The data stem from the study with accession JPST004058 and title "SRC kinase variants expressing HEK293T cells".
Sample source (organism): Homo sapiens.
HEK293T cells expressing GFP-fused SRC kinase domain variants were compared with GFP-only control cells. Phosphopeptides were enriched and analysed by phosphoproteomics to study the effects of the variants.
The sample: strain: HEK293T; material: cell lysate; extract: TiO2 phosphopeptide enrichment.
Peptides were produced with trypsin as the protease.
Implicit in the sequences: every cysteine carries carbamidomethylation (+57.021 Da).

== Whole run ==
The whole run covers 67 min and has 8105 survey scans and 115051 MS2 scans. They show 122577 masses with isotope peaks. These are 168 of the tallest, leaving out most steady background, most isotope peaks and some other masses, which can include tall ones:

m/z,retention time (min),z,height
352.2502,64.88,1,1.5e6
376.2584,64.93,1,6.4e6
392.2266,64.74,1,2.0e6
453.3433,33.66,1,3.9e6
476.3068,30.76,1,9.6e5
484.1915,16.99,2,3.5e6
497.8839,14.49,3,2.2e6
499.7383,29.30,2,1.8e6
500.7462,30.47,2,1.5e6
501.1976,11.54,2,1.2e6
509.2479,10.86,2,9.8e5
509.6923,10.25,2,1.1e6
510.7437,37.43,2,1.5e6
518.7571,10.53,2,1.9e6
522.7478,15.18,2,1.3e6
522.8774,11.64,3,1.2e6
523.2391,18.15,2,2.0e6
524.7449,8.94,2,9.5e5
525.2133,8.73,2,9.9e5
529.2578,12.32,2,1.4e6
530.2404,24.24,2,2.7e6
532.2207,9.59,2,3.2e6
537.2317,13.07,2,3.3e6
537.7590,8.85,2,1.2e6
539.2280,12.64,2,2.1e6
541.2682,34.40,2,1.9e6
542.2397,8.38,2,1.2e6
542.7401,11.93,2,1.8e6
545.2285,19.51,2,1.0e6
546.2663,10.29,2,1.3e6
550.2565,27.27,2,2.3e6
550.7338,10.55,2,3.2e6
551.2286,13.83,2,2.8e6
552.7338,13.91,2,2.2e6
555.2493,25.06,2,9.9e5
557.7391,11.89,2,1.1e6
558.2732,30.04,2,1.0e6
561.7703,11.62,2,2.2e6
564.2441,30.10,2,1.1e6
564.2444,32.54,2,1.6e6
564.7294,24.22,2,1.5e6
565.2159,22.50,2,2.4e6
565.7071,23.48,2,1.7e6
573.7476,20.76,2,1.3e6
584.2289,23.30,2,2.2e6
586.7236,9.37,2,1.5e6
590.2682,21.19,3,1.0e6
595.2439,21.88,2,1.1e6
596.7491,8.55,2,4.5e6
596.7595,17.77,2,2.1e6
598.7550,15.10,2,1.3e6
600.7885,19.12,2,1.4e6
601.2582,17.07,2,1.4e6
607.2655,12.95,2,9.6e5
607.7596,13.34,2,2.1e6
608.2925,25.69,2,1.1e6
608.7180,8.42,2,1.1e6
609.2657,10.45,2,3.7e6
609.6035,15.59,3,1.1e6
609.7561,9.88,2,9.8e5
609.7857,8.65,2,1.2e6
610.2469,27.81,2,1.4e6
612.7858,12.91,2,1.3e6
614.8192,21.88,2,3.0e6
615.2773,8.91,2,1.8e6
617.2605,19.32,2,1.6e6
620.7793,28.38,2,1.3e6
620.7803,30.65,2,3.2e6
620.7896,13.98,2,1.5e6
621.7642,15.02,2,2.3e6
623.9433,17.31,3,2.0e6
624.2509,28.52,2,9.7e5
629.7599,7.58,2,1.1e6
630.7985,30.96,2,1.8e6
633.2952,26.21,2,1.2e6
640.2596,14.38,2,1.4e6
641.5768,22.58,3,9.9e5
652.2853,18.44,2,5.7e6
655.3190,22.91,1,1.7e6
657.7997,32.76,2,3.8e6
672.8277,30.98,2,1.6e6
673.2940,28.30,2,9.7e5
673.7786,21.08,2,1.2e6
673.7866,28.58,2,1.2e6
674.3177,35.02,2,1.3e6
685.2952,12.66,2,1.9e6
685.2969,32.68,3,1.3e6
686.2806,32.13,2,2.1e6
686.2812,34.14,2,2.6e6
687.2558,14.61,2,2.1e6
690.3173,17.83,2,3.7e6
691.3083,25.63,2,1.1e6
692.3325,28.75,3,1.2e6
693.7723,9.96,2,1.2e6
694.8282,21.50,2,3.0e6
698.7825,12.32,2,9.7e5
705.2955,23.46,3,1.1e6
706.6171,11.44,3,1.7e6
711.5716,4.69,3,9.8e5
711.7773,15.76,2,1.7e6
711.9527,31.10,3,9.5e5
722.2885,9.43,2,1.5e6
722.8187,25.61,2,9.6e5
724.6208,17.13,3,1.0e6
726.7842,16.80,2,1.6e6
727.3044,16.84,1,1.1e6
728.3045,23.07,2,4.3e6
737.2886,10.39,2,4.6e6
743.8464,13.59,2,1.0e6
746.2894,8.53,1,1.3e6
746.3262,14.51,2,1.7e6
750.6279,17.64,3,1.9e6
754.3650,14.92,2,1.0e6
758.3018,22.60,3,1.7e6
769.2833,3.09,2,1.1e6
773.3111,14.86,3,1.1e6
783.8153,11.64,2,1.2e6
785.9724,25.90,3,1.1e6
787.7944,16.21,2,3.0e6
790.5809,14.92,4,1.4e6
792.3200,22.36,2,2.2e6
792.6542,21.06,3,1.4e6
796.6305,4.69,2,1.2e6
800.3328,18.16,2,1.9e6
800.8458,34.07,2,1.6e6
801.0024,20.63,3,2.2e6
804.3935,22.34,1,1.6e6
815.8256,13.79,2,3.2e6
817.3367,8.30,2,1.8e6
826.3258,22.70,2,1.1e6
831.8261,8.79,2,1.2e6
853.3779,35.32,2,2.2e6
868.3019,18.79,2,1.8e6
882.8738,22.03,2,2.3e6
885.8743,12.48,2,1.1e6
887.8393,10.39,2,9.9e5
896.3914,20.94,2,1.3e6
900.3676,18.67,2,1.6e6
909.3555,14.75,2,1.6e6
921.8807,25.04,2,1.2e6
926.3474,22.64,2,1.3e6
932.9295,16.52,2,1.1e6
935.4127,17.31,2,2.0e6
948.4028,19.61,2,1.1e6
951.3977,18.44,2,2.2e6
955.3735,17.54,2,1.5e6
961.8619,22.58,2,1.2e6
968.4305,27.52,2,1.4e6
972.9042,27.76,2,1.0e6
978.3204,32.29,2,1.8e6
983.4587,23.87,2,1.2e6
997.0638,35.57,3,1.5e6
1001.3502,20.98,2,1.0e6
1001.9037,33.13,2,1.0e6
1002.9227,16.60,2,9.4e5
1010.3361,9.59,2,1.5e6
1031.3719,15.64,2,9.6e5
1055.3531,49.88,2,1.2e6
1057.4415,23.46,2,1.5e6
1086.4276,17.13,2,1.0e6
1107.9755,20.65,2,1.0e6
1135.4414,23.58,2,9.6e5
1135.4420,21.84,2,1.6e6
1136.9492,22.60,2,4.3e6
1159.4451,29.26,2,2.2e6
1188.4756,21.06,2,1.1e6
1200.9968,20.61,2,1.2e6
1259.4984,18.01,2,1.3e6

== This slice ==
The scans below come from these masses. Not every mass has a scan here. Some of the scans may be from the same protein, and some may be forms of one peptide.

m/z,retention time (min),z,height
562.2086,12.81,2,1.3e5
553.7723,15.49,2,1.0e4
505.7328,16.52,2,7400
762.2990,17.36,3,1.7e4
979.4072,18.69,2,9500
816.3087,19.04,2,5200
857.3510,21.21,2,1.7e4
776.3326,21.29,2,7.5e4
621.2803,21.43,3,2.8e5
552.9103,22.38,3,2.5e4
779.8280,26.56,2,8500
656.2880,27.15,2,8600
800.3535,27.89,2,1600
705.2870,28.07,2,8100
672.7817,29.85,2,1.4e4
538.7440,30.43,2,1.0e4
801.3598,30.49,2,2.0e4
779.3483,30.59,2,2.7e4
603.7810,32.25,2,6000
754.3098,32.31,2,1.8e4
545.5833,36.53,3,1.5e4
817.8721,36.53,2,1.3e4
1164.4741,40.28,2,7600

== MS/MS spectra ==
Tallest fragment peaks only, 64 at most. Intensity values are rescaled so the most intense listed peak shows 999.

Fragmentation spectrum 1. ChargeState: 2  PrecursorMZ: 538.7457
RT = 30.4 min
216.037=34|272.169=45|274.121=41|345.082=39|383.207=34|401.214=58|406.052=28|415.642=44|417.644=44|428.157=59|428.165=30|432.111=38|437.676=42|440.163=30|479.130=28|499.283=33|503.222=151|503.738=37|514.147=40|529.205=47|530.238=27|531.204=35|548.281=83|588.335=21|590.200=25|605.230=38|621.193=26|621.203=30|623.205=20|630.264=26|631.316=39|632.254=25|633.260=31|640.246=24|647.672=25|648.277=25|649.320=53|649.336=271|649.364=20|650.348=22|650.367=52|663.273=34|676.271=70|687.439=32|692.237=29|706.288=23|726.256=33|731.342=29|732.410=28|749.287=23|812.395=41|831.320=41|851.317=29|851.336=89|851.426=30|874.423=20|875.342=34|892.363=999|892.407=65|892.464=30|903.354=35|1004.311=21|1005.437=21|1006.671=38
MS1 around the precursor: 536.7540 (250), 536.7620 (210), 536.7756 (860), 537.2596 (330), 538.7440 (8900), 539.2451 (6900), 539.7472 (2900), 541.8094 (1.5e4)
Peptide: ALY(ph)TFEPR 99%
Source protein: Osteoclast-stimulating factor 1 (OSTF1, Q92882)
Annotated peaks: 272.169 = y2, 345.082 = internal-Y(ph)T, 383.207 = y3-H2O, 401.214 = y3, 428.157 = b3, 437.676 = y6-H2O 2+, 503.222 = y7 2+, 529.205 = b4, 530.238 = prec-NH3 2+, 548.281 = y4, 621.193 = internal-Y(ph)TFE, 631.316 = y5-H2O, 648.277 = a5, 649.336 = y5, 676.271 = b5, 875.342 = y6-NH3, 892.363 = y6, 1005.437 = y7

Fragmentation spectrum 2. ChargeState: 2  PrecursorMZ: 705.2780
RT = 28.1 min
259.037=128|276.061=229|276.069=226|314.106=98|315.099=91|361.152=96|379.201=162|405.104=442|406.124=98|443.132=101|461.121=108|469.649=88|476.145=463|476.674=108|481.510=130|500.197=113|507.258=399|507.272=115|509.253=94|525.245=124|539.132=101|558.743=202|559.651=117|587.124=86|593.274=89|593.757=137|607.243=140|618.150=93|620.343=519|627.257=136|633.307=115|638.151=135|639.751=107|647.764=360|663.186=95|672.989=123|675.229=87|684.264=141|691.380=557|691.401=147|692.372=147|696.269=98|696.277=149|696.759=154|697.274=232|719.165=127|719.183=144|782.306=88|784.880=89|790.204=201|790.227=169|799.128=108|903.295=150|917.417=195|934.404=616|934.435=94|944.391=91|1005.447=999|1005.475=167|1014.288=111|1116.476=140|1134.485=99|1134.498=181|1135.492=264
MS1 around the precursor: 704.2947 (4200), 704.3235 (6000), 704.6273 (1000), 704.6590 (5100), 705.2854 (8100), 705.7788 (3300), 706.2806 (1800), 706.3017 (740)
Peptide: DCEAY(ph)ALQMTK 99%
Source protein: Exosome RNA helicase MTR4 (MTREX, P42285)
Annotated peaks: 276.061 = b2, 361.152 = internal-QMT, 379.201 = y3, 405.104 = b3, 476.145 = b4, 507.258 = y4, 558.743 = y9-H2O 2+, 620.343 = y5, 647.764 = y10 2+, 691.380 = y6, 696.269 = prec-H2O 2+, 696.759 = prec-NH3 2+, 719.183 = b5, 790.204 = b6, 903.295 = b7, 934.404 = y7, 1005.447 = y8, 1116.476 = y9-H2O, 1134.485 = y9

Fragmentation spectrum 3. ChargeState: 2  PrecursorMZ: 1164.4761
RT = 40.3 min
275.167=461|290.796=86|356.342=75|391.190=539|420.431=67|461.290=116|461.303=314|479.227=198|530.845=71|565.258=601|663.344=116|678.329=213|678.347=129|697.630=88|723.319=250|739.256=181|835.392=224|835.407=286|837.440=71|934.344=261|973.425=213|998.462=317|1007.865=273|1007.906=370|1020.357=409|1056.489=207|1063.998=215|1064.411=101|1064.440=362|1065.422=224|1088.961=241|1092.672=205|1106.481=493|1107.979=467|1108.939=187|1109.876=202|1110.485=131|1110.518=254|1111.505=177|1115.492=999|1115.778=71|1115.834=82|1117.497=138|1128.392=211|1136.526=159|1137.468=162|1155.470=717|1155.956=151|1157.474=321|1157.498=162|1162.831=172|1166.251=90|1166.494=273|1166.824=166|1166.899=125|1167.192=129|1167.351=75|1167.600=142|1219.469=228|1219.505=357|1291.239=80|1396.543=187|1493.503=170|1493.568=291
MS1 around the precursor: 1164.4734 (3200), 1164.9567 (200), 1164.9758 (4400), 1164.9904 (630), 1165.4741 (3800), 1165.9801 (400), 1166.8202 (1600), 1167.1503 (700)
Peptide: LSLFSDGDSS(ph)ESEDTLSSSER 45%; or LSLFSDGDS(ph)SESEDTLSSSER 30%; or LSLFSDGDSSES(ph)EDTLSSSER 10%
Source protein: Serine/threonine-protein kinase VRK3 (VRK3, Q8IV63)
Annotated peaks under the best match: 391.190 = y3, 565.258 = y5, 663.344 = b6, 678.347 = y6, 835.392 = b8, 934.344 = y17 2+, 1007.865 = y18 2+, 1064.411 = y19 2+, 1110.485 = y10, 1115.492 = prec-H3PO4 2+, 1155.470 = prec-H2O 2+, 1155.956 = prec-NH3 2+, 1493.568 = y13

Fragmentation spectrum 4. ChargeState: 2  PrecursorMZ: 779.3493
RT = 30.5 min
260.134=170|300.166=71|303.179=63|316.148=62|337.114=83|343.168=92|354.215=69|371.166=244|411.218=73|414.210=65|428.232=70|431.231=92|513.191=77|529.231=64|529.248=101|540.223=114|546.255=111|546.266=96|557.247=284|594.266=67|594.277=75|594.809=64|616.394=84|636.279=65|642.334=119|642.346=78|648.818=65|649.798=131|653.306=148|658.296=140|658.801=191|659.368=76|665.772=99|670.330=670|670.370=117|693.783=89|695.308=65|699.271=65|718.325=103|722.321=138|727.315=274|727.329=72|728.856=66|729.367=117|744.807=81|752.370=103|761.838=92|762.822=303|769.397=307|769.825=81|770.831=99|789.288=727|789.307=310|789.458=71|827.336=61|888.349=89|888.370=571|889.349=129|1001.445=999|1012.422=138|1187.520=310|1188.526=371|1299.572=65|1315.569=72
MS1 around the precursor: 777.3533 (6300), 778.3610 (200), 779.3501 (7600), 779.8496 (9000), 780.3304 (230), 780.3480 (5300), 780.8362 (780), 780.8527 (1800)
Peptide: NQQWLVY(ph)DQQR 99%
Source protein: Centrosomal protein of 55 kDa (CEP55, Q53EZ4)
Annotated peaks: 303.179 = y2, 343.168 = a3, 371.166 = b3, 414.210 = y3-NH3, 431.231 = y3, 529.231 = y4-NH3, 529.248 = a4, 540.223 = b4-NH3, 546.266 = y4, 557.247 = b4, 594.266 = y8 2+, 642.334 = a5, 653.306 = b5-NH3, 658.296 = y9 2+, 658.801 = y9 2+ 13C, 670.330 = b5, 722.321 = y10 2+, 752.370 = b6-NH3, 769.397 = b6, 770.831 = prec-NH3 2+, 789.288 = y5, 888.370 = y6, 1001.445 = y7, 1012.422 = b7, 1187.520 = y8, 1188.526 = y8 13C, 1315.569 = y9

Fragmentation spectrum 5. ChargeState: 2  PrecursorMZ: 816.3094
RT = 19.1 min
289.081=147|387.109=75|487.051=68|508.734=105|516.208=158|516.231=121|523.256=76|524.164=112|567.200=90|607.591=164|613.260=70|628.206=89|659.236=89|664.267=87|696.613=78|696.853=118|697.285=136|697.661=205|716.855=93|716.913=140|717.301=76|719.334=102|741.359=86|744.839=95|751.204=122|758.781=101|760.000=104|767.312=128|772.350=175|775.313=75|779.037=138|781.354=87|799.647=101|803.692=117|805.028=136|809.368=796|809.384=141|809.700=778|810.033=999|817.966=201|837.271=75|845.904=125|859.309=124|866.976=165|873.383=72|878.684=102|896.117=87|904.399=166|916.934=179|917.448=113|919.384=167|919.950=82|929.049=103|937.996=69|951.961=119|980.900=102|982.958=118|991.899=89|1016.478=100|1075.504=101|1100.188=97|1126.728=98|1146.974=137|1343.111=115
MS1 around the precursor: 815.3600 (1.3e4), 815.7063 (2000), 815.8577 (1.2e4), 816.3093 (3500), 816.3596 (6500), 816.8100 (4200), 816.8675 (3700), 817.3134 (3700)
Peptide: DREDY(ph)VPY(ph)TGEK 65%; or DREDY(ph)VPYT(ph)GEK 20%
Source protein: Tropomodulin-3 (TMOD3, Q9NYL9)
Annotated peaks under the best match: 516.208 = b4, 659.236 = y5-H2O, 758.781 = y11 2+, 767.312 = prec-H3PO4 2+, 873.383 = y7

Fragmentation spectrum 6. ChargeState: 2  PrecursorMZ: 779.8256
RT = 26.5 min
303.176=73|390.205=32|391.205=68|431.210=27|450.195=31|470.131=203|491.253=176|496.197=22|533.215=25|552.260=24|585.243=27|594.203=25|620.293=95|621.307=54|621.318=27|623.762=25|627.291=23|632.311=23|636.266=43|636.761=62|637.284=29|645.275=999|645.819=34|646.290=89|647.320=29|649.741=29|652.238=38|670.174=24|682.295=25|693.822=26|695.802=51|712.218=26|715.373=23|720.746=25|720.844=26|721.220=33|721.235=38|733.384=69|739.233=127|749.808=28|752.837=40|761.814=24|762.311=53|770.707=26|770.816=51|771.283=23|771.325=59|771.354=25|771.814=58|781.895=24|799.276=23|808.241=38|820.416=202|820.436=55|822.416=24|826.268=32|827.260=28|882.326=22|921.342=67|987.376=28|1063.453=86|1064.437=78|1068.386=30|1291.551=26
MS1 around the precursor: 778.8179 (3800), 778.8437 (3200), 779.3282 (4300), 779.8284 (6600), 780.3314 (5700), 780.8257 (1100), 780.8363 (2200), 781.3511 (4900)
Peptide: (pyro)-QGTPEY(ph)SLETSAGR 99%
Source protein: Homeobox protein Hox-B9 (HOXB9, P17482)
Annotated peaks: 303.176 = y3, 390.205 = y4, 431.210 = internal-SLET, 470.131 = internal-PEY(ph), 491.253 = y5, 496.197 = b5, 620.293 = y6, 636.266 = y11-H2O 2+, 636.761 = y11-NH3 2+, 645.275 = y11 2+, 695.802 = y12 2+, 715.373 = y7-H2O, 721.220 = b6-H2O, 733.384 = y7, 739.233 = b6, 770.816 = prec-H2O 2+, 771.325 = prec-NH3 2+, 808.241 = b7-H2O, 820.416 = y8, 826.268 = b7, 921.342 = b8-H2O, 1063.453 = y9, 1068.386 = b9

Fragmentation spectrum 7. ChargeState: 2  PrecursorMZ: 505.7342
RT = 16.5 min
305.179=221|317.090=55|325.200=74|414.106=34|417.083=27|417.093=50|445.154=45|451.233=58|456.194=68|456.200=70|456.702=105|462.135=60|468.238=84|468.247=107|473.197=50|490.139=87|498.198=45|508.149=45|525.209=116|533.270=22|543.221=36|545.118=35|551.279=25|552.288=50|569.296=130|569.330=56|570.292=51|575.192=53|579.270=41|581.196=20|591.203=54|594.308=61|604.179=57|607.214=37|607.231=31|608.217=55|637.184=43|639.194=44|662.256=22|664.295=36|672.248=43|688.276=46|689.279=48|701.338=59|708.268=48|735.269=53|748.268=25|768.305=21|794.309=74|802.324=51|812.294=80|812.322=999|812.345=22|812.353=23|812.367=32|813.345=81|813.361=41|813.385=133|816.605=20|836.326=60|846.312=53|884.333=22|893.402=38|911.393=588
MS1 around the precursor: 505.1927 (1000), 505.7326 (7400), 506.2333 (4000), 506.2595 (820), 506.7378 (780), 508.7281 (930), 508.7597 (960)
Peptide: VVY(ph)TYTGK 99%
Source protein: Cleavage and polyadenylation specificity factor subunit 6 (CPSF6, Q16630)
Annotated peaks: 305.179 = y3, 456.200 = y7 2+, 468.247 = y4, 490.139 = internal-Y(ph)TY-H2O, 508.149 = internal-Y(ph)TY, 525.209 = b4-H2O, 543.221 = b4, 551.279 = y5-H2O, 569.296 = y5, 607.214 = internal-VY(ph)TY, 688.276 = b5-H2O, 794.309 = y6-H2O, 812.322 = y6, 911.393 = y7

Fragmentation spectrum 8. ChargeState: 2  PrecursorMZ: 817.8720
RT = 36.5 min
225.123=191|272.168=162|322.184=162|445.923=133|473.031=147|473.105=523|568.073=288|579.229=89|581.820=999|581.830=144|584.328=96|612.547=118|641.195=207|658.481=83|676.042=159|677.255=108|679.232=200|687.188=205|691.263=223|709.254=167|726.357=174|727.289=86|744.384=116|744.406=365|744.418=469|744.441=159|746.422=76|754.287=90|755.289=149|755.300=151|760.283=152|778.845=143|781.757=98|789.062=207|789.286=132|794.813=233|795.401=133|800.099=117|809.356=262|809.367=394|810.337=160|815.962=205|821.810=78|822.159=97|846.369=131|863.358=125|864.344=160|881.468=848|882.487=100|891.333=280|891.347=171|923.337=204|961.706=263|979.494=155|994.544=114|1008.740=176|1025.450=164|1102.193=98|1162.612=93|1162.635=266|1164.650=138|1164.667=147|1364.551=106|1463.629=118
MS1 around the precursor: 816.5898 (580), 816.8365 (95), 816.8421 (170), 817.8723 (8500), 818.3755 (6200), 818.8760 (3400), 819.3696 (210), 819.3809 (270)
Peptide: NY(ph)DPALHPFEVPR 90%
Source protein: DDB1- and CUL4-associated factor 13 (DCAF13, Q9NV06)
Annotated peaks: 272.168 = y2, 322.184 = internal-ALH, 473.105 = b3, 581.820 = y10 2+, 641.195 = b5, 744.406 = y6, 754.287 = b6, 809.356 = prec-NH3 2+, 881.468 = y7, 891.333 = b7, 994.544 = y8, 1162.635 = y10

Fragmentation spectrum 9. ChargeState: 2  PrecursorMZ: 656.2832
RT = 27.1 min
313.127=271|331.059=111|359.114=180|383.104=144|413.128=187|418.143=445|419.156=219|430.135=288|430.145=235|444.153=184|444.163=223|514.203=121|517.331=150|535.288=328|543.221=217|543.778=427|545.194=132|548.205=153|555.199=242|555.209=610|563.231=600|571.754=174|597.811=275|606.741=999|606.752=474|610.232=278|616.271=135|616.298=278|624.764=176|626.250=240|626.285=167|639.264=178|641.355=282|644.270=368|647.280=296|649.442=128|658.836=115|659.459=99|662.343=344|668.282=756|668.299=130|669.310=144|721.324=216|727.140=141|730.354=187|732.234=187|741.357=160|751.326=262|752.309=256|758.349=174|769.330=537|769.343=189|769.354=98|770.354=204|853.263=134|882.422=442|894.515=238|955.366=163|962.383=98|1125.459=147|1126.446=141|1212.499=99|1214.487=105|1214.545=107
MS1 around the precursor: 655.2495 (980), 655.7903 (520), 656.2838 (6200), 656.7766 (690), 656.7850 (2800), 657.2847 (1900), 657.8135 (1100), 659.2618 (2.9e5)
Peptide: VSY(ph)LTIHY(ph)R 99%
Source protein: RB-associated KRAB zinc finger protein (RBAK, Q9NYW8)
Annotated peaks: 418.143 = y2, 430.135 = b3, 444.153 = internal-SY(ph)L, 543.221 = b4, 555.209 = y3, 563.231 = y7 2+, 606.741 = y8 2+, 616.271 = a5, 626.250 = b5-H2O, 644.270 = b5, 647.280 = prec-H2O 2+, 668.299 = y4, 751.326 = y5-H2O, 752.309 = y5-NH3, 769.343 = y5, 882.422 = y6, 1125.459 = y7, 1212.499 = y8

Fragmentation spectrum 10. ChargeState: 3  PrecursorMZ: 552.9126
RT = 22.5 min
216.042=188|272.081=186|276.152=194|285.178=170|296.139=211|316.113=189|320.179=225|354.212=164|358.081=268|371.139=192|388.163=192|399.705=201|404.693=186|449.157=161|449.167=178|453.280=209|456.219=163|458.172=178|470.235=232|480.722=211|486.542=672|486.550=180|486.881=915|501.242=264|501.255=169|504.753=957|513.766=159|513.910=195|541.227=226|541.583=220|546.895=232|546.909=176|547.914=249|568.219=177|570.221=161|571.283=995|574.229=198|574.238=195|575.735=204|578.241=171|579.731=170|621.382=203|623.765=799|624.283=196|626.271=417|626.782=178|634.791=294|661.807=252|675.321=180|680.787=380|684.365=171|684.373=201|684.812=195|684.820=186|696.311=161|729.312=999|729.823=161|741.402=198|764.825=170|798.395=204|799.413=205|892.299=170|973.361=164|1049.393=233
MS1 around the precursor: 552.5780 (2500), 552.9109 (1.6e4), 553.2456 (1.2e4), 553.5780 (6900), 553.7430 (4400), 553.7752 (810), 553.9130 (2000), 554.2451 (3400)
Peptide: GAAPNVVY(ph)TY(ph)TGKR 70%; or CQVIY(ph)NGGITGHEK selected as M+1 10%
Source protein: Cleavage and polyadenylation specificity factor subunit 6 (CPSF6, Q16630), if the peptide is right
Annotated peaks under the best match: 216.042 = imm Y(ph), 486.542 = y11 3+, 486.881 = y11 3+ 13C, 546.909 = prec-H2O 3+, 574.229 = y8 2+, 623.765 = y9 2+, 680.787 = y10 2+, 729.312 = y11 2+, 764.825 = y12 2+

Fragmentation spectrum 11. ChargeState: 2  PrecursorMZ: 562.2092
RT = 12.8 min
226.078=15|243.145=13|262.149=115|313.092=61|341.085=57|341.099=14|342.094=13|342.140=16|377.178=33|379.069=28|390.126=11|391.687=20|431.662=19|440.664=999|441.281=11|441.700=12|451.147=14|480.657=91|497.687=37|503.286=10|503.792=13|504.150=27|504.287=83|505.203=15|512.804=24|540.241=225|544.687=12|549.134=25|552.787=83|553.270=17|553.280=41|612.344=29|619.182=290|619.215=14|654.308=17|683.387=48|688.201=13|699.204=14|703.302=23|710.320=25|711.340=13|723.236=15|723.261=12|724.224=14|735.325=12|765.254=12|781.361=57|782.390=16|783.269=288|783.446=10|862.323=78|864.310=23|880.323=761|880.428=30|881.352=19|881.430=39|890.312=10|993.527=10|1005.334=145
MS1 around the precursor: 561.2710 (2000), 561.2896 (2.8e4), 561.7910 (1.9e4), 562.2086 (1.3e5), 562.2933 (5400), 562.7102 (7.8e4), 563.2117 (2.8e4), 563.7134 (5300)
Peptide: ENPY(ph)YDSR 98%
Source protein: Clathrin heavy chain 1 (CLTC, Q00610)
Annotated peaks: 262.149 = y2, 377.178 = y3, 431.662 = y6-H2O 2+, 440.664 = y6 2+, 497.687 = y7 2+, 504.150 = internal-PY(ph)Y, 540.241 = y4, 619.182 = internal-PY(ph)YD, 765.254 = y5-H2O, 783.269 = y5, 880.323 = y6

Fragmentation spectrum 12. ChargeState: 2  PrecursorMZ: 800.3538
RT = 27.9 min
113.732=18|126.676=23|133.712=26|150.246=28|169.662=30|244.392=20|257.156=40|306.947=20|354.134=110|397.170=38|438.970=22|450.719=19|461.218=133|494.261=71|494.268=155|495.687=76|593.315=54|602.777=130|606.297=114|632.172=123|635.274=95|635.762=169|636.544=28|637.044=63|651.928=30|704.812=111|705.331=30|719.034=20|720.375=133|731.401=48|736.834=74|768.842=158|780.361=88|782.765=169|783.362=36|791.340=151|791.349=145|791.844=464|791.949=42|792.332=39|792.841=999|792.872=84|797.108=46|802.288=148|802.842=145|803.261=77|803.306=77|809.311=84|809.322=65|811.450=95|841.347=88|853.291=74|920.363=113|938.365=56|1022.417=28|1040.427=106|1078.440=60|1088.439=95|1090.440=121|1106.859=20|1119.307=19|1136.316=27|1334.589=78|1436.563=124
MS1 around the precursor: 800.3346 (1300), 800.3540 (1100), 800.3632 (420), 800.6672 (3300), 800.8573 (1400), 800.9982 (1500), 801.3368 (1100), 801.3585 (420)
Peptide: QHFVY(ph)DHVFAEK 90%
Source protein: Cerebellar degeneration-related protein 2 (CDR2, Q01850)
Annotated peaks: 494.261 = y4, 495.687 = b7-NH3 2+, 791.349 = prec-H2O 2+, 791.844 = prec-NH3 2+, 853.291 = b6-NH3, 1088.439 = y8, 1334.589 = y10, 1436.563 = b11-NH3

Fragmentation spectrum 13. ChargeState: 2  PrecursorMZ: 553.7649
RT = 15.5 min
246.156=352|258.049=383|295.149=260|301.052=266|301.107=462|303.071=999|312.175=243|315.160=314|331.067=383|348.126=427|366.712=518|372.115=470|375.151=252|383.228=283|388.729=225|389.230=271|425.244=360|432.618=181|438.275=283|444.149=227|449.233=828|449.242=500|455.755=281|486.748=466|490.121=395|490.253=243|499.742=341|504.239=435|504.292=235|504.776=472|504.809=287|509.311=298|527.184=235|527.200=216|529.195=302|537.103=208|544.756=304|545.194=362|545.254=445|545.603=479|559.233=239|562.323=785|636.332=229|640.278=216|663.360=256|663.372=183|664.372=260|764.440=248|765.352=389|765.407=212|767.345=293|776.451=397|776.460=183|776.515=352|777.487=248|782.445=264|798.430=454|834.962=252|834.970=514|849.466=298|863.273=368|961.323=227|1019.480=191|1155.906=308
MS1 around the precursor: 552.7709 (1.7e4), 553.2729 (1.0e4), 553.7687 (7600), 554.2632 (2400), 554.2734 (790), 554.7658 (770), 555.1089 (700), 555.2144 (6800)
Peptide: SY(ph)LTIHHR 99%
Source protein: RB-associated KRAB zinc finger protein (RBAK, Q9NYW8) (or a close relative)
Annotated peaks: 295.149 = y2-NH3, 303.071 = a2, 312.175 = y2, 331.067 = b2, 388.729 = y6 2+, 444.149 = b3, 449.233 = y3, 504.776 = prec-H3PO4 2+, 527.184 = b4-H2O, 544.756 = prec-H2O 2+, 545.194 = b4, 545.254 = prec-NH3 2+, 562.323 = y4, 640.278 = b5-H2O, 663.372 = y5, 776.451 = y6, 1019.480 = y7

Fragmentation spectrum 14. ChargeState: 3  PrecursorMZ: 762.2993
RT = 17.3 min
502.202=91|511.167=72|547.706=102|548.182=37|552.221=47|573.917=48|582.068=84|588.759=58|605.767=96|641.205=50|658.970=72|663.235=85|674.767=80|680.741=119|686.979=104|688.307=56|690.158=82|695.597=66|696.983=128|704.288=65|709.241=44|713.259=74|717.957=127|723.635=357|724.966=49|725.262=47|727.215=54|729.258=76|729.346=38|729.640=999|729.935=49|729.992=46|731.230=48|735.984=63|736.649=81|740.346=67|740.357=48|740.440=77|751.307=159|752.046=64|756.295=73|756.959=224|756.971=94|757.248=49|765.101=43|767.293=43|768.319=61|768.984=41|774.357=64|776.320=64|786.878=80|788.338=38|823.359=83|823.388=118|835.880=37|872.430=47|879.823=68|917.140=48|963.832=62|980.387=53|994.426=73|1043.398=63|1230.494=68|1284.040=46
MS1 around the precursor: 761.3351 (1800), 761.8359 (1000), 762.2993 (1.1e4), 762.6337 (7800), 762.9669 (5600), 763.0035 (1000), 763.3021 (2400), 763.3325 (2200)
Peptide: NSS(ph)RDS(ph)GRGDSVSDSGSDALR 25%; or NS(ph)SRDS(ph)GRGDSVSDSGSDALR 20%
Source protein: Programmed cell death protein 4 (PDCD4, Q53EL6), if the peptide is right
Annotated peaks under the best match: 547.706 = b10-H3PO4 2+, 680.741 = b12-H2O 2+, 709.241 = b6-H3PO4, 729.640 = prec-H3PO4 3+, 756.295 = prec-H2O 3+, 774.357 = y16-H3PO4 2+, 823.359 = y16 2+, 963.832 = b18 2+

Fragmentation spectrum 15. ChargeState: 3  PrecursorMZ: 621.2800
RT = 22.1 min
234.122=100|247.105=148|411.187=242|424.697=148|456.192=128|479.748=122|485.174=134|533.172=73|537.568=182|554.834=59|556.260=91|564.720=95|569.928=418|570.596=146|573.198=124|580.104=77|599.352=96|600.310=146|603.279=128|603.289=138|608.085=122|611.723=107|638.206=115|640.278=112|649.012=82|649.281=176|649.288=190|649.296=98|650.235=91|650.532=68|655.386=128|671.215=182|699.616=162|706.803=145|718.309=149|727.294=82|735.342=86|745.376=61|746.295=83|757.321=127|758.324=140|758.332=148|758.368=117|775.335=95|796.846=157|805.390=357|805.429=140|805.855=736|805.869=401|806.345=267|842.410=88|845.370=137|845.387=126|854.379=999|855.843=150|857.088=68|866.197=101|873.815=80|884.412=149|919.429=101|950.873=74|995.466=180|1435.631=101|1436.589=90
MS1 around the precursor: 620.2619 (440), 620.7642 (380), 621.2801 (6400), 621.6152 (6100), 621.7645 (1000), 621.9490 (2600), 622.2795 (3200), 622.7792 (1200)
Peptide: GPPPTDPYGRPPPY(ph)DR 80%; or GPPPTDPY(ph)GRPPPYDR 10%
Source protein: Cleavage and polyadenylation specificity factor subunit 6 (CPSF6, Q16630)
Annotated peaks under the best match: 234.122 = b3-H2O, 411.187 = internal-PPTD, 533.172 = y3, 537.568 = y13 3+, 640.278 = y10-H2O 2+, 649.288 = y10 2+, 706.803 = y11 2+, 727.294 = y5, 757.321 = y12 2+, 796.846 = y13-H2O 2+, 805.855 = y13 2+, 845.370 = y14-H2O 2+, 854.379 = y14 2+

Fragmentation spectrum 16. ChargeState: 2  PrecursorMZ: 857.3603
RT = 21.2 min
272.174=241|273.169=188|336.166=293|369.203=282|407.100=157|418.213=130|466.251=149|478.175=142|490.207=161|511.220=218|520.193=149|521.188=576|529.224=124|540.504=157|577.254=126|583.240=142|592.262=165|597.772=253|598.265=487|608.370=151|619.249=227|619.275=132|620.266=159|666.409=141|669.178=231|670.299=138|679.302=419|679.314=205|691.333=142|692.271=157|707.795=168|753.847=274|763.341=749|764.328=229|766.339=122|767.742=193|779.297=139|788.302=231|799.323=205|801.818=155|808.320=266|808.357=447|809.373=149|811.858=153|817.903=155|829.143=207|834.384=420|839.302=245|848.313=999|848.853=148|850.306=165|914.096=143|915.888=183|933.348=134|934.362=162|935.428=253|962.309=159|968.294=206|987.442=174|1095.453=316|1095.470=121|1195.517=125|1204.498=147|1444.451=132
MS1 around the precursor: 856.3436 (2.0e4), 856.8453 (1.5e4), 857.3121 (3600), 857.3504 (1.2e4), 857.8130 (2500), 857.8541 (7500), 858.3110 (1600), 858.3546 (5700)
Peptide: LY(ph)YVCTAPHCGHR 90%; or LYY(ph)VCTAPHCGHR 5%
Source protein: DNA-directed RNA polymerase II subunit RPB9 (POLR2I, P36954)
Annotated peaks under the best match: 369.203 = y3, 511.220 = y4-H2O, 520.193 = b3, 529.224 = y4, 597.772 = y10 2+, 619.249 = b4, 670.299 = y11-H2O 2+, 679.302 = y11 2+, 763.341 = y6, 779.297 = b5, 808.357 = prec-H3PO4 2+, 834.384 = y7, 848.853 = prec-NH3 2+, 933.348 = b7-H2O, 935.428 = y8, 1095.453 = y9

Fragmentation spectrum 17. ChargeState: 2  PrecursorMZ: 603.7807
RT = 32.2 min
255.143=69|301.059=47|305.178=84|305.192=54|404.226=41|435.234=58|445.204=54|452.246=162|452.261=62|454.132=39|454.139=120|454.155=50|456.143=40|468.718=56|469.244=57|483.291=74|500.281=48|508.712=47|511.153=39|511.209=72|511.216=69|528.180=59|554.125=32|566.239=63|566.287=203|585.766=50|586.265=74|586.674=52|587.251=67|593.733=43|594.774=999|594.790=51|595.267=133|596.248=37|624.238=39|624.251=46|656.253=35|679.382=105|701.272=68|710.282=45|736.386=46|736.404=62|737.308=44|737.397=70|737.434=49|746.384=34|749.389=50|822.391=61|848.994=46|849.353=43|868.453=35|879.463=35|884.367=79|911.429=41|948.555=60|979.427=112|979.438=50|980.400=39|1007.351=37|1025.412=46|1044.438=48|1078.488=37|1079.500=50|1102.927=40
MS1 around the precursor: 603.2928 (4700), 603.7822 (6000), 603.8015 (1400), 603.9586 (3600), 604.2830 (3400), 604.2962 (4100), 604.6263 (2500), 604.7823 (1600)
Peptide: QVY(ph)GLNFASK 99%
Source protein: Ena/VASP-like protein (EVL, Q9UI08)
Annotated peaks: 305.178 = y3, 452.246 = y4, 454.139 = b3-NH3, 511.153 = b4-NH3, 528.180 = b4, 566.287 = y5, 594.774 = prec-H2O 2+, 595.267 = prec-NH3 2+, 624.238 = b5-NH3, 679.382 = y6, 736.404 = y7, 737.308 = b6-H2O, 884.367 = b7-H2O, 979.427 = y8, 1078.488 = y9, 1079.500 = y9 13C

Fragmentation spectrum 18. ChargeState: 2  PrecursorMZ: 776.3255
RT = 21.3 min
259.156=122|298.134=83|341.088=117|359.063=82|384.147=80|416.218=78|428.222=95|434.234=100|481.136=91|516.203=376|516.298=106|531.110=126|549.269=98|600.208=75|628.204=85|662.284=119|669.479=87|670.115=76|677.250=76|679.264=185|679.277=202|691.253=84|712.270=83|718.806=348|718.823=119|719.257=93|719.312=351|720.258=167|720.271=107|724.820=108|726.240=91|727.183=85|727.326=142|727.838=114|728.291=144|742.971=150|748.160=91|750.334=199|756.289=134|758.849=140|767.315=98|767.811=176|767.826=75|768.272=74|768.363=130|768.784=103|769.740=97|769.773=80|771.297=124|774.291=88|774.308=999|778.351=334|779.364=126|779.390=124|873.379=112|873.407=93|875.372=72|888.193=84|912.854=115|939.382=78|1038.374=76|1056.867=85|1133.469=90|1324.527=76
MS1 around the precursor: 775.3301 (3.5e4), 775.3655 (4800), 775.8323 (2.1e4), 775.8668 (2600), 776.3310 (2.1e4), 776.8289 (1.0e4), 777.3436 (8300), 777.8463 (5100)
Peptide: DREDYVPY(ph)TGEK 85%
Source protein: Tropomodulin-3 (TMOD3, Q9NYL9)
Annotated peaks: 384.147 = b3-NH3, 416.218 = y4-H2O, 516.203 = b4, 628.204 = internal-PY(ph)TGE, 677.250 = y5, 679.264 = b5, 718.806 = y11 2+, 719.312 = y11 2+ 13C, 727.326 = prec-H3PO4 2+, 750.334 = a6, 756.289 = y6-H2O, 767.315 = prec-H2O 2+, 767.811 = prec-NH3 2+, 774.308 = y6, 778.351 = b6, 873.379 = y7, 1133.469 = y9-H2O

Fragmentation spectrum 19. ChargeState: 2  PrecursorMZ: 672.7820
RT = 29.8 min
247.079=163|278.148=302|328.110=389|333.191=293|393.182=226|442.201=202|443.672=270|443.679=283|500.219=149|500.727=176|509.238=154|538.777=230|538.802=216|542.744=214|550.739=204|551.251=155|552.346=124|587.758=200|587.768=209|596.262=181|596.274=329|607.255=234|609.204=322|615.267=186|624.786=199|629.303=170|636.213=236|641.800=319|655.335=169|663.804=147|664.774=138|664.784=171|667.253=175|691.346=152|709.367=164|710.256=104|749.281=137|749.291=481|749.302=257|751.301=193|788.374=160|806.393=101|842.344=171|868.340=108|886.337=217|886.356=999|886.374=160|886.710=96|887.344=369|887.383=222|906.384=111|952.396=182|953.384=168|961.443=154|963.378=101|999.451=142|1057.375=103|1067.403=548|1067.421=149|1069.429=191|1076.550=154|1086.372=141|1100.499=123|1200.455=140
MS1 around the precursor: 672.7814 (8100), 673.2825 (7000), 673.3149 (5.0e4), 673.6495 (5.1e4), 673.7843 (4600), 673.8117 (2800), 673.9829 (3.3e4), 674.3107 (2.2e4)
Peptide: DETIHIY(ph)DMK 99%
Source protein: p21-activated protein kinase-interacting protein 1 (PAK1IP1, Q9NWT1)
Annotated peaks: 278.148 = y2, 328.110 = b3-H2O, 393.182 = y3, 443.679 = y6 2+, 500.219 = y7 2+, 550.739 = y8 2+, 596.262 = b5, 609.204 = internal-HIY(ph)D, 615.267 = y9 2+, 636.213 = y4, 691.346 = b6-H2O, 749.291 = y5, 868.340 = y6-H2O, 886.356 = y6, 952.396 = b7, 999.451 = y7, 1067.403 = b8, 1100.499 = y8

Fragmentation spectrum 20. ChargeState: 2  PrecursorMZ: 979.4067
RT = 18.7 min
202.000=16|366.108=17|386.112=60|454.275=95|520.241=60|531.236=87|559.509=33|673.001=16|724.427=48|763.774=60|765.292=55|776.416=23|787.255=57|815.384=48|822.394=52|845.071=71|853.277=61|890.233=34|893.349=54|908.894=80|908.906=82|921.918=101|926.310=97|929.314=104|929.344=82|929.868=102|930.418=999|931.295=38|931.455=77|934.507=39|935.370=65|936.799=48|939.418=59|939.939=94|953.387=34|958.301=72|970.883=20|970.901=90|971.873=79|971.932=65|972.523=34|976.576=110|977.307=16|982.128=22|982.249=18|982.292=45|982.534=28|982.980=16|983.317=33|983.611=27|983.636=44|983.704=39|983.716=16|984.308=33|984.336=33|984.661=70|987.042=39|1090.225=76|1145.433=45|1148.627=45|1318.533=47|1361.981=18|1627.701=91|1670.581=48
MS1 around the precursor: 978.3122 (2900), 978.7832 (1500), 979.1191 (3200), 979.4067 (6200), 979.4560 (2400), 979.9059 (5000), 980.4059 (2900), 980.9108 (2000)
Peptide: LRPSTS(ph)VDEEDEESER 35%; or LRPST(ph)SVDEEDEESER 15%; or LRPS(ph)TSVDEEDEESER 5%
Source protein: Histone-lysine N-methyltransferase SETD1B (SETD1B, Q9UPS6), if the peptide is right
Annotated peaks under the best match: 454.275 = b4, 520.241 = y4, 893.349 = y7, 930.418 = prec-H3PO4 2+, 970.883 = prec-NH3 2+, 1670.581 = y14-H2O

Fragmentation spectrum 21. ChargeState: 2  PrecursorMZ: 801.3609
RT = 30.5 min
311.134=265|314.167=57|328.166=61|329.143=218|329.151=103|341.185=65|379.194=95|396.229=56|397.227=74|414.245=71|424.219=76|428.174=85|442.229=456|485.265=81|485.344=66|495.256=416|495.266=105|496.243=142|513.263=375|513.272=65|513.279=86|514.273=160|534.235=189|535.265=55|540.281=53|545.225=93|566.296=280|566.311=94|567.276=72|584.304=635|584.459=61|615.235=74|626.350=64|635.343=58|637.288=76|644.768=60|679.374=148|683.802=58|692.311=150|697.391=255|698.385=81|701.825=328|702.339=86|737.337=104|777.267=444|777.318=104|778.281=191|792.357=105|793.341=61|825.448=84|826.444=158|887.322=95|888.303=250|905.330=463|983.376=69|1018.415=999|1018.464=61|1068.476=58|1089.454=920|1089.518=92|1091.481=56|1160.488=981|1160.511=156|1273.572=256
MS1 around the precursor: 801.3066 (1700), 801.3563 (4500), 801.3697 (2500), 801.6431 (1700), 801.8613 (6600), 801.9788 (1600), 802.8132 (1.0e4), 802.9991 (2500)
Peptide: EAQLAALQY(ph)EEEK 99%
Source protein: DISP complex protein LRCH3 (LRCH3, Q96II8)
Annotated peaks: 311.134 = b3-H2O, 329.143 = b3, 424.219 = b4-H2O, 442.229 = b4, 495.256 = b5-H2O, 496.243 = b5-NH3, 513.263 = b5, 534.235 = y4, 545.225 = y8 2+, 566.296 = b6-H2O, 567.276 = b6-NH3, 584.304 = b6, 637.288 = y10 2+, 679.374 = b7-H2O, 692.311 = y11-H2O 2+, 697.391 = b7, 777.267 = y5, 792.357 = prec-H2O 2+, 825.448 = b8, 887.322 = y6-H2O, 888.303 = y6-NH3, 905.330 = y6, 1018.415 = y7, 1068.476 = b9, 1089.454 = y8, 1160.488 = y9, 1273.572 = y10

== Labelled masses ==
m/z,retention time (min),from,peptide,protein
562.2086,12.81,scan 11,ENPY(ph)YDSR,CLTC
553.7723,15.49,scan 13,SY(ph)LTIHHR,RBAK (or a close relative)
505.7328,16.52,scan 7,VVY(ph)TYTGK,CPSF6
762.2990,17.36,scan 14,NSS(ph)RDS(ph)GRGDSVSDSGSDALR (only a guess),"PDCD4, if the peptide is right"
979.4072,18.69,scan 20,LRPSTS(ph)VDEEDEESER (only a guess),"SETD1B, if the peptide is right"
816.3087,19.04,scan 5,DREDY(ph)VPY(ph)TGEK (site uncertain),TMOD3
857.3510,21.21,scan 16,LY(ph)YVCTAPHCGHR (site uncertain),POLR2I
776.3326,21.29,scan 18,DREDYVPY(ph)TGEK,TMOD3
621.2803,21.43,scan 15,GPPPTDPYGRPPPY(ph)DR (site uncertain),CPSF6
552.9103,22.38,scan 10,GAAPNVVY(ph)TY(ph)TGKR (uncertain),"CPSF6, if the peptide is right"
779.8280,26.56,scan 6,(pyro)-QGTPEY(ph)SLETSAGR,HOXB9
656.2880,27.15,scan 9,VSY(ph)LTIHY(ph)R,RBAK
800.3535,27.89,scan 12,QHFVY(ph)DHVFAEK,CDR2
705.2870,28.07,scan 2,DCEAY(ph)ALQMTK,MTREX
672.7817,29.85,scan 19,DETIHIY(ph)DMK,PAK1IP1
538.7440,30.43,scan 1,ALY(ph)TFEPR,OSTF1
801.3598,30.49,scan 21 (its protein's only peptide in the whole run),EAQLAALQY(ph)EEEK,LRCH3 (rests on one peptide)
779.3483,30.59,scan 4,NQQWLVY(ph)DQQR,CEP55
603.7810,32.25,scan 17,QVY(ph)GLNFASK,EVL
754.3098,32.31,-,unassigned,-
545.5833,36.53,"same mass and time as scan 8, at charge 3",NY(ph)DPALHPFEVPR,DCAF13
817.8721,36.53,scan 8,NY(ph)DPALHPFEVPR,DCAF13
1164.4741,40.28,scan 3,LSLFSDGDSS(ph)ESEDTLSSSER (site uncertain),VRK3

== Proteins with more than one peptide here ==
- Scans 7 and 15: 2 peptides of Cleavage and polyadenylation specificity factor subunit 6 (CPSF6, Q16630). These scans cover residues 72-79 and 377-392 of its 551 residues. Scan 10 may belong here too.
- Scans 9 and 13: 2 peptides of RB-associated KRAB zinc finger protein (RBAK, Q9NYW8). These scans cover residues 441-449 and 608-615 of its 714 residues. 1 of the peptides could also come from a close relative.